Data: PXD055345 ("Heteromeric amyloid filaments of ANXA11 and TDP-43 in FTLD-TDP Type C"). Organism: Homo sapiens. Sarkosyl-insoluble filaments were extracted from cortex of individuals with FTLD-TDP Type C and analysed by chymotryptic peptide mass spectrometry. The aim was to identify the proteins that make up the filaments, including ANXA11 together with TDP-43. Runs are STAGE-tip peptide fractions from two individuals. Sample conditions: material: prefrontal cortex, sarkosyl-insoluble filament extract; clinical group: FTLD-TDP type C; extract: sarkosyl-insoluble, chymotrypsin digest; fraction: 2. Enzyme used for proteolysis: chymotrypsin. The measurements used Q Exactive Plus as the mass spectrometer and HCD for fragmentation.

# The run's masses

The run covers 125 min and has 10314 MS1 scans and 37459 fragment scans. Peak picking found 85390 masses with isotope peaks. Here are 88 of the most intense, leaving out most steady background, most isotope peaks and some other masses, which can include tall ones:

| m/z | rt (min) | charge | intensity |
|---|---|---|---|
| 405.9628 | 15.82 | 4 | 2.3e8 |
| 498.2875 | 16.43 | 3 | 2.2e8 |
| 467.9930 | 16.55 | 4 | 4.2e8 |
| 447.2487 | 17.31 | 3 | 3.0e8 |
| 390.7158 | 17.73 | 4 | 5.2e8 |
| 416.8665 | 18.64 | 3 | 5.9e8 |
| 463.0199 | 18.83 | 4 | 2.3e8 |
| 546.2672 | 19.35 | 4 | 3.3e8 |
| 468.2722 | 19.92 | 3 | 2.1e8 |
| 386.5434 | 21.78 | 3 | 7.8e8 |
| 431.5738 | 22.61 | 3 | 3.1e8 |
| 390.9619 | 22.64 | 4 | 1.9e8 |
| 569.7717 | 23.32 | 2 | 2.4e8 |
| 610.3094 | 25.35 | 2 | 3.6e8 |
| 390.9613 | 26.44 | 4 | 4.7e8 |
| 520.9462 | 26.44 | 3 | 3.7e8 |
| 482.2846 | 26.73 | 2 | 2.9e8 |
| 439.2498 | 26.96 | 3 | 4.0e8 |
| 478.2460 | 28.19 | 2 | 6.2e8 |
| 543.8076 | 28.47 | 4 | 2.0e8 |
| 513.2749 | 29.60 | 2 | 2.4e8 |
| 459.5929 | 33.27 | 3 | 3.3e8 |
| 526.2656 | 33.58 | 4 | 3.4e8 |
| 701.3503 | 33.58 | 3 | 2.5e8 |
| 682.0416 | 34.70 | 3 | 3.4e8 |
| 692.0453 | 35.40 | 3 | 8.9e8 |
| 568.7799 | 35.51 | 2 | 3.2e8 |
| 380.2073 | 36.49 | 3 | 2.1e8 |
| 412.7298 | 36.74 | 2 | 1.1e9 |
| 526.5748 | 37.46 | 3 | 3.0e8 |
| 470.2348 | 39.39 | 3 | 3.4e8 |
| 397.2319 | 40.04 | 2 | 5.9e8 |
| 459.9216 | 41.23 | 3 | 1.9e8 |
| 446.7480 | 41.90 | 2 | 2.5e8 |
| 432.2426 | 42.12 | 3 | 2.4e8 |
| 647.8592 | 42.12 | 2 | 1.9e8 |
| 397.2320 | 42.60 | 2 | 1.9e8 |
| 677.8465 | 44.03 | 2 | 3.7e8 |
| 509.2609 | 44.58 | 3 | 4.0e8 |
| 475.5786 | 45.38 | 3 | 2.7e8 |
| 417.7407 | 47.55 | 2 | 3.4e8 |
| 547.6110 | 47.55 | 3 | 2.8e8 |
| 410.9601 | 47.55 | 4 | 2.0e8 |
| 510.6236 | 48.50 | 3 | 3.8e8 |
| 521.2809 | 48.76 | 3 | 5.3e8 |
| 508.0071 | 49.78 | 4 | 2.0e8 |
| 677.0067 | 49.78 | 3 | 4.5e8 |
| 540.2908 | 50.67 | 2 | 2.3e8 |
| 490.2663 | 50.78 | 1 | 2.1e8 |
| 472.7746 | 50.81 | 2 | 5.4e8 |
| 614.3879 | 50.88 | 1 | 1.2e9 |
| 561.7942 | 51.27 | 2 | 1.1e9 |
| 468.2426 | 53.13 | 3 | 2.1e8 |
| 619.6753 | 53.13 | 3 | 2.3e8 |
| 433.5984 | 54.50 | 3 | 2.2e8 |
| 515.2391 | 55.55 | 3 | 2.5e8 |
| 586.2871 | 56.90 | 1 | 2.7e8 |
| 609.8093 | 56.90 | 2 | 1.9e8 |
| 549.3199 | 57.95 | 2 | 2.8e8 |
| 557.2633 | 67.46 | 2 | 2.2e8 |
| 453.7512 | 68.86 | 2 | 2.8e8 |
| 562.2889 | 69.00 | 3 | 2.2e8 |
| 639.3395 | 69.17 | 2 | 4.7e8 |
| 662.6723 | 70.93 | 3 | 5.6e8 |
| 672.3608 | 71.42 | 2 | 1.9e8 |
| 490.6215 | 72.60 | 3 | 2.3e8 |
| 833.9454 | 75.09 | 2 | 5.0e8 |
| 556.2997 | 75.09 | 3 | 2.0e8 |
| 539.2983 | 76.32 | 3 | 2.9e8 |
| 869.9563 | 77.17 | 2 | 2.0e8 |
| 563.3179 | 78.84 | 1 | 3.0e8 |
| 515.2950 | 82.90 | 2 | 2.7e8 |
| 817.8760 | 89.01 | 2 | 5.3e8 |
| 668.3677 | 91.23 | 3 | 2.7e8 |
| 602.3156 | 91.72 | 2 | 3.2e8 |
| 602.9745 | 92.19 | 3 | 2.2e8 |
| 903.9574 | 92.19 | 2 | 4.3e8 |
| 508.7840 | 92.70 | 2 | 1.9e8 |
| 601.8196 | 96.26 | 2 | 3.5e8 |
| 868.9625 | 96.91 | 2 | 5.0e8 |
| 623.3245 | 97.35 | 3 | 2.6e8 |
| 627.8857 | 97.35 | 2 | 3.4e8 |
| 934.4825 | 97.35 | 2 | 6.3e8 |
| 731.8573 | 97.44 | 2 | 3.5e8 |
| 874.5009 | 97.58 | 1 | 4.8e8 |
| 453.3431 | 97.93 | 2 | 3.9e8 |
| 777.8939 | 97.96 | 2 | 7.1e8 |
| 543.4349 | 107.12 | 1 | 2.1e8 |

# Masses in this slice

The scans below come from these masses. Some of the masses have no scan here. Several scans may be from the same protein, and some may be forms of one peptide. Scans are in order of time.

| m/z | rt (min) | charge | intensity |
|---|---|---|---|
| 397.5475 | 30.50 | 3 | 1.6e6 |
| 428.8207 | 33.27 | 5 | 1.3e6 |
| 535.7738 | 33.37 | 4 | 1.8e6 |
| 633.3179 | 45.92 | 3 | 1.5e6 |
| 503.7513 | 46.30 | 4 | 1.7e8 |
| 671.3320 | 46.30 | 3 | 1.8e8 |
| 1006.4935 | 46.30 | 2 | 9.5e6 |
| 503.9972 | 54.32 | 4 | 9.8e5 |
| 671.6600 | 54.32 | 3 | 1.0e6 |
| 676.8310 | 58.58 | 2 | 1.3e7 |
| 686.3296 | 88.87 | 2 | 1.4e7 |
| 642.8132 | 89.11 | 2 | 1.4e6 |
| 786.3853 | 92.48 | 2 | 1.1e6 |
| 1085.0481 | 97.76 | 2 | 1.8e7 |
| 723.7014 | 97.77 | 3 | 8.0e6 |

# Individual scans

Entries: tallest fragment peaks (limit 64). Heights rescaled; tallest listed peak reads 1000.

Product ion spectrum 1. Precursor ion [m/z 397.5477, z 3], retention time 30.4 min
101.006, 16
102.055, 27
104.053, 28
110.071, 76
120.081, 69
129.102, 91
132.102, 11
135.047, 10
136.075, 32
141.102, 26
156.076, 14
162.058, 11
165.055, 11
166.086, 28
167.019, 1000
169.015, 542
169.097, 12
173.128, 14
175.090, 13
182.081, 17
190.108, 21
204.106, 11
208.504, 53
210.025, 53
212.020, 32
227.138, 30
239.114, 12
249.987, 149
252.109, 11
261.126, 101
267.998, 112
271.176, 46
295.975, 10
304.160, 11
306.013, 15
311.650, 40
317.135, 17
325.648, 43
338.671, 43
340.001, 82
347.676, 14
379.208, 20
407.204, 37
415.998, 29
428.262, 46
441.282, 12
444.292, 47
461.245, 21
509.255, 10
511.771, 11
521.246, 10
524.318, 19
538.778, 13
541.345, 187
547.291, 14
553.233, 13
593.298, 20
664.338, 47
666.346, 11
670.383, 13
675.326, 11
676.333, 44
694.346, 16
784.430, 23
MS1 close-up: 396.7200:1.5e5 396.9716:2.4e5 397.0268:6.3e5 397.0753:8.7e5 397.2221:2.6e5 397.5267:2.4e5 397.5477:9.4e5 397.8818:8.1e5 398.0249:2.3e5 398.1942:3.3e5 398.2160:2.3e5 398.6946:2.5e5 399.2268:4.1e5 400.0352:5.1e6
Best candidate: PATHNEPGVRL (99%)
Fragment ions: 541.345 y5 | 261.126 b5^2 | 110.071 imm H | 444.292 y4 | 271.176 y5^2 | 325.648 b6^2 | 407.204 b4 | 102.055 imm E | 141.102 a2 | 784.430 y7 | 461.245 y8^2 | 379.208 a4 | 524.318 y5-NH3 | 317.135 b6-NH3^2 | 547.291 y10^2 | 670.383 y6 | 538.778 y10-NH3^2 | 169.097 b2 | 204.106 b4^2 | 132.102 y1 | 511.771 y9^2 | 521.246 b5

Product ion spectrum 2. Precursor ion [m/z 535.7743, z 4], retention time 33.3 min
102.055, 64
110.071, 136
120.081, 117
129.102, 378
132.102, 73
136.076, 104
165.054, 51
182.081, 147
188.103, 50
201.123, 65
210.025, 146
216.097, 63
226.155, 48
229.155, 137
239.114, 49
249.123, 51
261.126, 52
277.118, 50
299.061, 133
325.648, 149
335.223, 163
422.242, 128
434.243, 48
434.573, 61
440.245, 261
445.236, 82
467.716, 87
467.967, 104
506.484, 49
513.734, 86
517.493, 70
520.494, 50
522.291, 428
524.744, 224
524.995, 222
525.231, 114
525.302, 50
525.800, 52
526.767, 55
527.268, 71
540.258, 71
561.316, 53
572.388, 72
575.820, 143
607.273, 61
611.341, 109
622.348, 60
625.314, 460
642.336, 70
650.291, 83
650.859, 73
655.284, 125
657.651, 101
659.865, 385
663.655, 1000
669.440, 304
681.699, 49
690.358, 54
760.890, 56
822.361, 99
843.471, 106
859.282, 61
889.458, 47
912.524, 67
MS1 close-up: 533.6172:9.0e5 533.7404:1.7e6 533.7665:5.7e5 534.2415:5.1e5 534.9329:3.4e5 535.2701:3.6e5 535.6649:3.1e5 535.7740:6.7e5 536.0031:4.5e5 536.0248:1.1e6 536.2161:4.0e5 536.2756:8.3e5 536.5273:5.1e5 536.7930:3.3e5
Best candidate: NTKFESDPATHNEPGVRLK (99%)
Fragment ions: 659.865 y12^2 | 129.102 y1-H2O | 669.440 y6 | 440.245 y12^3 | 335.223 y6^2 | 575.820 y10^2 | 110.071 imm H | 120.081 imm F | 611.341 y11^2 | 822.361 b7 | 650.291 int PATHNE | 650.859 y12-H2O^2 | 572.388 y5 | 642.336 y17^3 | 912.524 y8 | 102.055 imm E | 216.097 b2 | 760.890 y14^2 | 188.103 a2

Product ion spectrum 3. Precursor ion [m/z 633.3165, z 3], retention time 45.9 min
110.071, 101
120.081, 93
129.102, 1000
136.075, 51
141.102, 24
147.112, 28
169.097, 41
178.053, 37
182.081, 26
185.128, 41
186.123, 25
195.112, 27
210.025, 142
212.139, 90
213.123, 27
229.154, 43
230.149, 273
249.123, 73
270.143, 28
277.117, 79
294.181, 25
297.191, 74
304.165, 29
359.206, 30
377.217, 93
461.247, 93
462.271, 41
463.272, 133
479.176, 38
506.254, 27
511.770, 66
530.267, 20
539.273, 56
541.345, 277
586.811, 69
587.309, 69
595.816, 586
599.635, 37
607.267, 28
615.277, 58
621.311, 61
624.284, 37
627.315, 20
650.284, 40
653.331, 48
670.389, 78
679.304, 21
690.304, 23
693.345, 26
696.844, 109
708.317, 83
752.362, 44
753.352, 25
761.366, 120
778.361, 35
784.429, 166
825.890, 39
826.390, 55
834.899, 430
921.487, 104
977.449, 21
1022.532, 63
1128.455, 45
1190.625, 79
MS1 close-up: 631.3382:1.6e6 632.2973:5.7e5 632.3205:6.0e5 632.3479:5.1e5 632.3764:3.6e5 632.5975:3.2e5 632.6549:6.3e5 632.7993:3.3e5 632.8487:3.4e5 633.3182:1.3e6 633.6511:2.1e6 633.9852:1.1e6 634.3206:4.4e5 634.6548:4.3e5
Relative to scan 1, the neutral mass is about 707.31 Da heavier. The peaks in common include that scan's y5, y6, y7, y8^2 and y9^2. Moved by the same mass, divided by the ion's charge: that scan's b6^2 to 679.304 (b12^2 here).
Best candidate: TKFESDPATHNEPGVRL (99%)
Fragment ions: 595.816 y11^2 | 834.899 y15^2 | 541.345 y5 | 230.149 b2 | 784.429 y7 | 761.366 y14^2 | 696.844 y13^2 | 921.487 y8 | 110.071 imm H | 120.081 imm F | 377.217 b3 | 461.247 y8^2 | 212.139 b2-H2O | 708.317 b6 | 277.117 int FE | 1190.625 y11 | 670.389 y6 | 249.123 int FE-CO | 587.309 y11-NH3^2 | 586.811 y11-H2O^2 | 511.770 y9^2 | 1022.532 y9 | 826.390 y15-NH3^2 | 653.331 y12^2 | 752.362 y14-H2O^2 | 169.097 int PA | 650.284 int PATHNE | 825.890 y15-H2O^2 | 479.176 int FESD | 599.635 y16^3 | 359.206 b3-H2O | 270.143 int PAT | 213.123 b2-NH3 | 506.254 b4 | 141.102 int PA-CO | 690.304 b6-H2O | 977.449 b9 | 679.304 b12^2 | 627.315 precursor-H2O^3

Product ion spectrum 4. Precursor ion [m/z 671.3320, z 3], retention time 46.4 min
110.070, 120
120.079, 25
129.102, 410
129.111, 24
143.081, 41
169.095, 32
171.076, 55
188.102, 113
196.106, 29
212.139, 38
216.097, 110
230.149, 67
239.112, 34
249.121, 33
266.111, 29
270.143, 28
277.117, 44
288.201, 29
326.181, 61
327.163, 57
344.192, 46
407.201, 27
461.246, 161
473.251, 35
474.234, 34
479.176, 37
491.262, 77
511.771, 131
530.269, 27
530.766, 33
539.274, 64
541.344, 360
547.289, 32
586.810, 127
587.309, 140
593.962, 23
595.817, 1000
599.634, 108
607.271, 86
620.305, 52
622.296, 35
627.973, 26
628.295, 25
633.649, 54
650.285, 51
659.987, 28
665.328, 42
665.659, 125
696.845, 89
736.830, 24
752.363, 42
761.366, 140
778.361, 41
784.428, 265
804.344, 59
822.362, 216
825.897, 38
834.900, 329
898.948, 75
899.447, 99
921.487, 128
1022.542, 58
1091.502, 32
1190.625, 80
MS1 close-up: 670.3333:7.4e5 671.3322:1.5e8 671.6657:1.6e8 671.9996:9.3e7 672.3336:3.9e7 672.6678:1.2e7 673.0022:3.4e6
Compared with scan 3, the neutral mass is about 114.05 Da heavier. Recurring here: scan 3's y9, y9^2, y11, y11^2, y13^2, y14^2, y15^2 and y16^3. Shifted by that mass: that scan's b2 to 344.192 (b3 here), b3 to 491.262 (b4 here), b4 to 620.305 (b5 here), b6 to 822.362 (b7 here), b9 to 1091.502 (b10 here).
Best candidate: NTKFESDPATHNEPGVRL (99%)
Fragment ions: 595.817 y11^2 | 541.344 y5 | 834.900 y15^2 | 784.428 y7 | 822.362 b7 | 461.246 y8^2 | 587.309 y11-NH3^2 | 761.366 y14^2 | 511.771 y9^2 | 921.487 y8 | 586.810 y11-H2O^2 | 665.659 precursor-NH3^3 | 110.070 imm H | 188.102 a2 | 216.097 b2 | 599.634 y16^3 | 899.447 y16^2 iso1 | 696.845 y13^2 | 1190.625 y11 | 491.262 b4 | 898.948 y16^2 | 230.149 int TK | 326.181 b3-H2O | 804.344 b7-H2O | 1022.542 y9 | 327.163 b3-NH3 | 620.305 b5 | 650.285 int PATHNE | 344.192 b3 | 277.117 int FE | 752.363 y14-H2O^2 | 665.328 precursor-H2O^3 | 825.897 y15-H2O^2 | 212.139 int TK-H2O | 479.176 int FESD | 473.251 b4-H2O | 239.112 int TH | 474.234 b4-NH3 | 249.121 int FE-CO | 1091.502 b10 | 547.289 y10^2 | 169.095 int PA | 288.201 y2 | 270.143 int PAT | 407.201 int PATH | 120.079 imm F

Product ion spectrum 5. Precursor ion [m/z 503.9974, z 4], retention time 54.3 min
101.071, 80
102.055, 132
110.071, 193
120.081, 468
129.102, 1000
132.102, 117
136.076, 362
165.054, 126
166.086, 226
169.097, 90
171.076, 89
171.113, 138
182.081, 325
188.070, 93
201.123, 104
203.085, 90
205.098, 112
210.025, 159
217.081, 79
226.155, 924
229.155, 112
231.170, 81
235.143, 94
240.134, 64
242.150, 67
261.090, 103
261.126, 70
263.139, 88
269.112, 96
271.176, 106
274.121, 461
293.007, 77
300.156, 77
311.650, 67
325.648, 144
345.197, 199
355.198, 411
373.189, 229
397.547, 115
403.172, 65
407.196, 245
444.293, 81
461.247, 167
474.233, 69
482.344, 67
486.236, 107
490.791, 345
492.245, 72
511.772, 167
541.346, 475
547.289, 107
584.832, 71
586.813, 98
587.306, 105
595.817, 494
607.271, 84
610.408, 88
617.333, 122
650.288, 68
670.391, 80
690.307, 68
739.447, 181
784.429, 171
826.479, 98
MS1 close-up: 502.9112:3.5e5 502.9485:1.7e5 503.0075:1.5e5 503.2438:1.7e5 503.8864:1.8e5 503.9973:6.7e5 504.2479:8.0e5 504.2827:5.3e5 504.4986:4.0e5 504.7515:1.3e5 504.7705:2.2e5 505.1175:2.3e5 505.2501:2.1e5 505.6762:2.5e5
Compared with scan 4, the neutral mass is about 0.99 Da heavier. The peaks in common include that scan's y5, y7, y8^2, y9^2, y10^2 and y11^2. Moved by the same mass: scan 4's b2 to 217.081, b4 to 492.245.
Best candidate: N(deam)TKFESDPATHNEPGVRL (98%)
Fragment ions: 595.817 y11^2 | 541.346 y5 | 120.081 imm F | 110.071 imm H | 784.429 y7 | 461.247 y8^2 | 511.772 y9^2 | 102.055 imm E | 132.102 y1 | 397.547 y11^3 | 547.289 y10^2 | 271.176 y5^2 | 587.306 y11-NH3^2 | 586.813 y11-H2O^2 | 444.293 y4 | 670.391 y6 | 217.081 b2 | 492.245 b4 | 474.233 b4-H2O | 650.288 int PATHNE | 690.307 b6-H2O | 403.172 b7-H2O^2

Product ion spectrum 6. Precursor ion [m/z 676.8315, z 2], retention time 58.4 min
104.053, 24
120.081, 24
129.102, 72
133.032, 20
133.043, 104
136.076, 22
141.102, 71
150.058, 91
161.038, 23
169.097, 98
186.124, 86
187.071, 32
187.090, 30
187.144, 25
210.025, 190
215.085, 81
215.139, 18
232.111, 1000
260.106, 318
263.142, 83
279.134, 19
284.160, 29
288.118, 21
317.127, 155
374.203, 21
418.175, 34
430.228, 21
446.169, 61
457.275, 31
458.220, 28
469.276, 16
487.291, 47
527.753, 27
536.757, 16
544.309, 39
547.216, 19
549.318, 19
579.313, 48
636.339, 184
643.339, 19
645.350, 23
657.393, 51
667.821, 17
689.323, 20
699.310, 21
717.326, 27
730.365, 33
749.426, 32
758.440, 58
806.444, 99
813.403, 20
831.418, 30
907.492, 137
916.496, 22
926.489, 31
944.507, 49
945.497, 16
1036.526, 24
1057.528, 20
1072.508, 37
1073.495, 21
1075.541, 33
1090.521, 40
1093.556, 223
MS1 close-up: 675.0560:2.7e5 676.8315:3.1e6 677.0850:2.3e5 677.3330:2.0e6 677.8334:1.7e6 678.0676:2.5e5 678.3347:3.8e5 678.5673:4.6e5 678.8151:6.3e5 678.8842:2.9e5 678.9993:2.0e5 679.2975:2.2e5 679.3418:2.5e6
Best candidate: C(cam)VGETGIGKSTLM (50%); alternatively C(cam)VGETGLGKSTLM (50%)
Fragment ions (first sequence): 232.111 a2 | 260.106 b2 | 1093.556 y11 | 636.339 y6 | 317.127 b3 | 907.492 y9 | 133.043 a1 | 806.444 y8 | 150.058 y1 | 186.124 int GK | 263.142 y2 | 446.169 b4 | 579.313 y5 | 1090.521 b11 | 1072.508 b11-H2O | 418.175 a4 | 1075.541 y11-H2O | 187.071 int GE | 749.426 y7 | 717.326 b7 | 187.144 int TL-CO | 1036.526 y10 | 104.053 imm M | 699.310 b7-H2O | 288.118 int GET | 374.203 int GKST | 1073.495 b11-NH3 | 689.323 a7 | 547.216 b5 | 215.139 int TL | 667.821 precursor-H2O^2 | 536.757 b11-H2O^2

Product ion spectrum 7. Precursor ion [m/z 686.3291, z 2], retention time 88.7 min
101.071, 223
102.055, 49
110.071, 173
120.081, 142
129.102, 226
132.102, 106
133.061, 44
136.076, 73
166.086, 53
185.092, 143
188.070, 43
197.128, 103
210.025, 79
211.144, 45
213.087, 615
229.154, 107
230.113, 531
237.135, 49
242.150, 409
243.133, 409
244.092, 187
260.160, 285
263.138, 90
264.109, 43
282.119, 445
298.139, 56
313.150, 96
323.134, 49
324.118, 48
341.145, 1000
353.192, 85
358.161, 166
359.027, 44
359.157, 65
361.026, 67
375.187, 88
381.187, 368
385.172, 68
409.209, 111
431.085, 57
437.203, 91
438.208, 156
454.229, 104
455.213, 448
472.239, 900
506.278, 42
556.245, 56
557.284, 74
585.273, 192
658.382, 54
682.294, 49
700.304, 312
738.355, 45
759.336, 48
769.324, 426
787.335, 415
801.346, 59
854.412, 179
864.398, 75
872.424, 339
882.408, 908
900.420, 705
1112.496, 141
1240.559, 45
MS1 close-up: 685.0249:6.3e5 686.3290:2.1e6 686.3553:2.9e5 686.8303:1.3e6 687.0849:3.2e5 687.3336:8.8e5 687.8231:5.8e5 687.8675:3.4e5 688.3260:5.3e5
Best candidate: SGHVGFDSLPDQL (99%)
Fragment ions: 341.145 int PDQ | 882.408 b9-H2O | 472.239 y4 | 900.420 b9 | 213.087 int PD | 455.213 y4-NH3 | 282.119 b3 | 769.324 b8-H2O | 787.335 b8 | 243.133 y2-NH3 | 242.150 y2-H2O | 381.187 b4 | 872.424 a9 | 700.304 b7 | 260.160 y2 | 101.071 imm Q | 585.273 b6 | 244.092 int DQ | 110.071 imm H | 358.161 y3-NH3 | 438.208 b5 | 185.092 int PD-CO | 120.081 imm F | 1112.496 b11 | 132.102 y1 | 454.229 y4-H2O | 375.187 y3 | 353.192 a4 | 557.284 a6 | 682.294 b7-H2O | 237.135 int HV | 759.336 a8 | 1240.559 b12 | 211.144 int LP | 264.109 b3-H2O

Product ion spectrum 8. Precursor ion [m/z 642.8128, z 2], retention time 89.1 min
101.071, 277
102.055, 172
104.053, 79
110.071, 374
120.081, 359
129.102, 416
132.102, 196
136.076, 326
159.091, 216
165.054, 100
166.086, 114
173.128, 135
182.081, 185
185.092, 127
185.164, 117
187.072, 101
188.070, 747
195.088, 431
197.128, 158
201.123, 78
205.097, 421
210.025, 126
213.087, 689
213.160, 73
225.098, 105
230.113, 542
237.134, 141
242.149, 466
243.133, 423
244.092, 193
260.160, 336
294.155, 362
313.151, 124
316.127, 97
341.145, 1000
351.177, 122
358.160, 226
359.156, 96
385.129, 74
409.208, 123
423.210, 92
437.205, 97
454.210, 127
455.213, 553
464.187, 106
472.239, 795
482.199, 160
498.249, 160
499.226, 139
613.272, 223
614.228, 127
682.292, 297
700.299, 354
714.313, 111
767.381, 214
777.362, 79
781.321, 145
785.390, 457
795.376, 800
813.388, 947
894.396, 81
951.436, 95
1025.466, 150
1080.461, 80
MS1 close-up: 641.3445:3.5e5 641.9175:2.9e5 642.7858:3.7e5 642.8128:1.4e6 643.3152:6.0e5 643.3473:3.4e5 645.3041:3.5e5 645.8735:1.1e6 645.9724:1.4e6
Against scan 7, the neutral mass is about 87.03 Da lighter. The peaks in common include scan 7's y1, y2 and y4. Moved by the same mass: scan 7's b3 to 195.088 (b2 here), b4 to 294.155 (b3 here), b5 to 351.177 (b4 here), b6 to 498.249 (b5 here), b7 to 613.272 (b6 here).
Best candidate: GHVGFDSLPDQL (99%)
Fragment ions: 341.145 int PDQ | 813.388 b8 | 795.376 b8-H2O | 472.239 y4 | 213.087 int PD | 455.213 y4-NH3 | 242.149 y2-H2O | 785.390 a8 | 195.088 b2 | 243.133 y2-NH3 | 205.097 int GF | 110.071 imm H | 294.155 b3 | 120.081 imm F | 700.299 b7 | 260.160 y2 | 682.292 b7-H2O | 101.071 imm Q | 358.160 y3-NH3 | 613.272 b6 | 132.102 y1 | 244.092 int DQ | 498.249 b5 | 1025.466 b10 | 237.134 int HV | 173.128 int SL-CO | 185.092 int PD-CO | 351.177 b4 | 201.123 int SL

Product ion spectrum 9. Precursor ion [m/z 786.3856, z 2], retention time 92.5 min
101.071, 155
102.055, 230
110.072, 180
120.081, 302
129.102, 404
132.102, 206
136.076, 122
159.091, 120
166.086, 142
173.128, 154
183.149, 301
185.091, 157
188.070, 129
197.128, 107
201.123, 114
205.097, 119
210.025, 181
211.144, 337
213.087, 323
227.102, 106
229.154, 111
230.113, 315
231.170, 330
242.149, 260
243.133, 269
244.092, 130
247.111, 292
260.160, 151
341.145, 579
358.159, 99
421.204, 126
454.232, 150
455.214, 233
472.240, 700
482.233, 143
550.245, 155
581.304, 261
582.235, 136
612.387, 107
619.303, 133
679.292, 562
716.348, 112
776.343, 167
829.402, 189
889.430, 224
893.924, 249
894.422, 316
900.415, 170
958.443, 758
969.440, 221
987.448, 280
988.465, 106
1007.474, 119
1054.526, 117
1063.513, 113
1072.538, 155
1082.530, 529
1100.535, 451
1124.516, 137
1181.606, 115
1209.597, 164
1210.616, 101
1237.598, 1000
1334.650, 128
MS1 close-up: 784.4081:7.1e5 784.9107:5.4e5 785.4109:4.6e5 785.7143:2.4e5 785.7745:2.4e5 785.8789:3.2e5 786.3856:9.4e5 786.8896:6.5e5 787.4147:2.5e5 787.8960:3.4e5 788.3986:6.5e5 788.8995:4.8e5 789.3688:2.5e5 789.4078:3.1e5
Relative to scan 7, the neutral mass is about 200.11 Da heavier. The peaks in common include scan 7's y1, y2 and y4. Shifted by that mass: that scan's b3 to 482.233 (b5 here), b4 to 581.304 (b6 here), b7 to 900.415 (b9 here), b8 to 987.448 (b10 here), b9 to 1100.535 (b11 here).
Best candidate: SLSGHVGFDSLPDQL (99%)
Fragment ions: 472.240 y4 | 341.145 int PDQ | 1082.530 b11-H2O | 1100.535 b11 | 120.081 imm F | 987.448 b10 | 243.133 y2-NH3 | 581.304 b6 | 242.149 y2-H2O | 455.214 y4-NH3 | 969.440 b10-H2O | 132.102 y1 | 110.072 imm H | 900.415 b9 | 1209.597 y11-H2O | 101.071 imm Q | 1072.538 y10-H2O | 173.128 a2 | 260.160 y2 | 454.232 y4-H2O | 482.233 b5 | 201.123 b2 | 358.159 y3-NH3

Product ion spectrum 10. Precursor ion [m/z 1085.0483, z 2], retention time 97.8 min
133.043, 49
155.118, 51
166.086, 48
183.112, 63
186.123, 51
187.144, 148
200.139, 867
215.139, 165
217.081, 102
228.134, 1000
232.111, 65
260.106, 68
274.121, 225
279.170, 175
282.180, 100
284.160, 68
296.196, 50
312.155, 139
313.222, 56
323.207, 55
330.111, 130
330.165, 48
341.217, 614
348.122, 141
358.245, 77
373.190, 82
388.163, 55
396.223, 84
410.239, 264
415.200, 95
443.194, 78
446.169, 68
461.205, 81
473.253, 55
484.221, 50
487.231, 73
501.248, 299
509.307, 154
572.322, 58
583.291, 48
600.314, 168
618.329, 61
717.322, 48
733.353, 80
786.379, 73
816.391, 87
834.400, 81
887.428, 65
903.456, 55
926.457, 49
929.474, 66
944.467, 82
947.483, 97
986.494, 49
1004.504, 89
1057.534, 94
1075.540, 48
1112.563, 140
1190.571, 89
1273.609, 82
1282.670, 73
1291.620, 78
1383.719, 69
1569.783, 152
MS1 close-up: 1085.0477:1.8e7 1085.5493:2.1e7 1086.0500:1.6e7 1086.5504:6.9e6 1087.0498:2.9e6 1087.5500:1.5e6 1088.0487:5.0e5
Best candidate: NILC(cam)VGETGIGKSTLMDTLF (50%); alternatively NILC(cam)VGETGLGKSTLMDTLF (50%)
Fragment ions (first sequence): 228.134 b2 | 200.139 a2 | 341.217 b3 | 501.248 b4 | 274.121 int LC(cam) | 279.170 y2 | 600.314 b5 | 215.139 int TL | 1569.783 y15 | 187.144 int TL-CO | 348.122 int MDT | 1112.563 y10 | 312.155 int DTL-H2O | 330.111 int MDT-H2O | 217.081 int DT | 1057.534 b10 | 373.190 int LC(cam)V | 461.205 int TLMD | 786.379 b7 | 1282.670 y12 | 1383.719 y13 | 260.106 int C(cam)V | 446.169 int C(cam)VGE | 887.428 b8 | 232.111 int C(cam)V-CO | 572.322 a5 | 313.222 a3 | 323.207 b3-H2O | 473.253 a4 | 186.123 int GK | 484.221 b4-NH3 | 133.043 imm C(cam) | 583.291 b5-NH3 | 330.165 int DTL | 166.086 y1

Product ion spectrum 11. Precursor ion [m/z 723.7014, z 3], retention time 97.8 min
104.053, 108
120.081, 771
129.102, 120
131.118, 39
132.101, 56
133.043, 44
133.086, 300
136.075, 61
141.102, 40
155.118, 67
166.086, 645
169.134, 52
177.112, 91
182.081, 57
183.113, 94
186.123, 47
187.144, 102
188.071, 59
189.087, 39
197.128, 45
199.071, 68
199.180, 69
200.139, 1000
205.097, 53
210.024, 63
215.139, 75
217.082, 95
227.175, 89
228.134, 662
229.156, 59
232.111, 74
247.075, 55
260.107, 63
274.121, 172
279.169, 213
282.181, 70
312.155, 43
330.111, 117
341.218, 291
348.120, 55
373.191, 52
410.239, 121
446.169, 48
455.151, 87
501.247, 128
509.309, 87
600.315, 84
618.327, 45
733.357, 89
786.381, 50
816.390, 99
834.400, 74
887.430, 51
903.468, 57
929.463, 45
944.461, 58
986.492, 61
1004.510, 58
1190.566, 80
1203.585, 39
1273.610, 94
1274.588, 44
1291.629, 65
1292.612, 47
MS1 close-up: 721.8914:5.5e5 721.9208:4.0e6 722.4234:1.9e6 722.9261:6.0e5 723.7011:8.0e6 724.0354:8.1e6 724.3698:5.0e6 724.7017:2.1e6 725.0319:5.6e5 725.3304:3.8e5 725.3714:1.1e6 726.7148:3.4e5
Best candidate: NILC(cam)VGETGIGKSTLMDTLF (45%); alternatively NILC(cam)VGETGLGKSTLMDTLF (45%)
Fragment ions (first sequence): 200.139 a2 | 120.081 imm F | 228.134 b2 | 166.086 y1 | 341.218 b3 | 279.169 y2 | 274.121 int LC(cam) | 501.247 b4 | 330.111 int MDT-H2O | 104.053 imm M | 187.144 int TL-CO | 217.082 int DT | 227.175 int IL | 600.315 b5 | 215.139 int TL | 232.111 int C(cam)V-CO | 199.180 int IL-CO | 199.071 int DT-H2O | 260.107 int C(cam)V | 247.075 int MD | 348.120 int MDT | 373.191 int LC(cam)V | 887.430 b8 | 786.381 b7 | 446.169 int C(cam)VGE | 186.123 int GK | 197.128 int TL-H2O | 133.043 imm C(cam) | 189.087 int ST

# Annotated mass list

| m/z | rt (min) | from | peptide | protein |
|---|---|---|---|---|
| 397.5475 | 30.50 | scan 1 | PATHNEPGVRL | SEPTIN11 |
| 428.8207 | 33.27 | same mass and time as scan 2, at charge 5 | NTKFESDPATHNEPGVRLK | SEPTIN11 |
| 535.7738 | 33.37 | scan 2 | NTKFESDPATHNEPGVRLK | SEPTIN11 |
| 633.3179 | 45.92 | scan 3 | TKFESDPATHNEPGVRL | SEPTIN11 |
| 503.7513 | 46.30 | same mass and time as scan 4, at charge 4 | NTKFESDPATHNEPGVRL | SEPTIN11 |
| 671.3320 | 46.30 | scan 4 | NTKFESDPATHNEPGVRL | SEPTIN11 |
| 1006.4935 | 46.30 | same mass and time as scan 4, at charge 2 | NTKFESDPATHNEPGVRL | SEPTIN11 |
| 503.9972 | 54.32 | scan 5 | N(deam)TKFESDPATHNEPGVRL | SEPTIN11 |
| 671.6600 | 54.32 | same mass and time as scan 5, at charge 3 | N(deam)TKFESDPATHNEPGVRL | SEPTIN11 |
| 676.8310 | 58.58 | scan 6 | C(cam)VGETGIGKSTLM (I or L uncertain) | SEPTIN11 (or a close relative) |
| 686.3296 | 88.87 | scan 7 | SGHVGFDSLPDQL | SEPTIN11 |
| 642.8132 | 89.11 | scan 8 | GHVGFDSLPDQL | SEPTIN11 (or a close relative) |
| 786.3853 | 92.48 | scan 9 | SLSGHVGFDSLPDQL | SEPTIN11 |
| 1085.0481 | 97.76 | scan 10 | NILC(cam)VGETGIGKSTLMDTLF (I or L uncertain) | SEPTIN11 (or a close relative) |
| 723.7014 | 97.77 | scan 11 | NILC(cam)VGETGIGKSTLMDTLF (I or L uncertain) | SEPTIN11 (or a close relative) |

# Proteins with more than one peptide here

- Scans 1, 2, 3, 4, 5, 6, 7, 8, 9, 10 and 11: 9 peptides of Septin-11 (SEPTIN11, Q9NVA2). These scans cover residues 17-31 and 43-81 of its 429 residues. 3 of the peptides could also come from a close relative.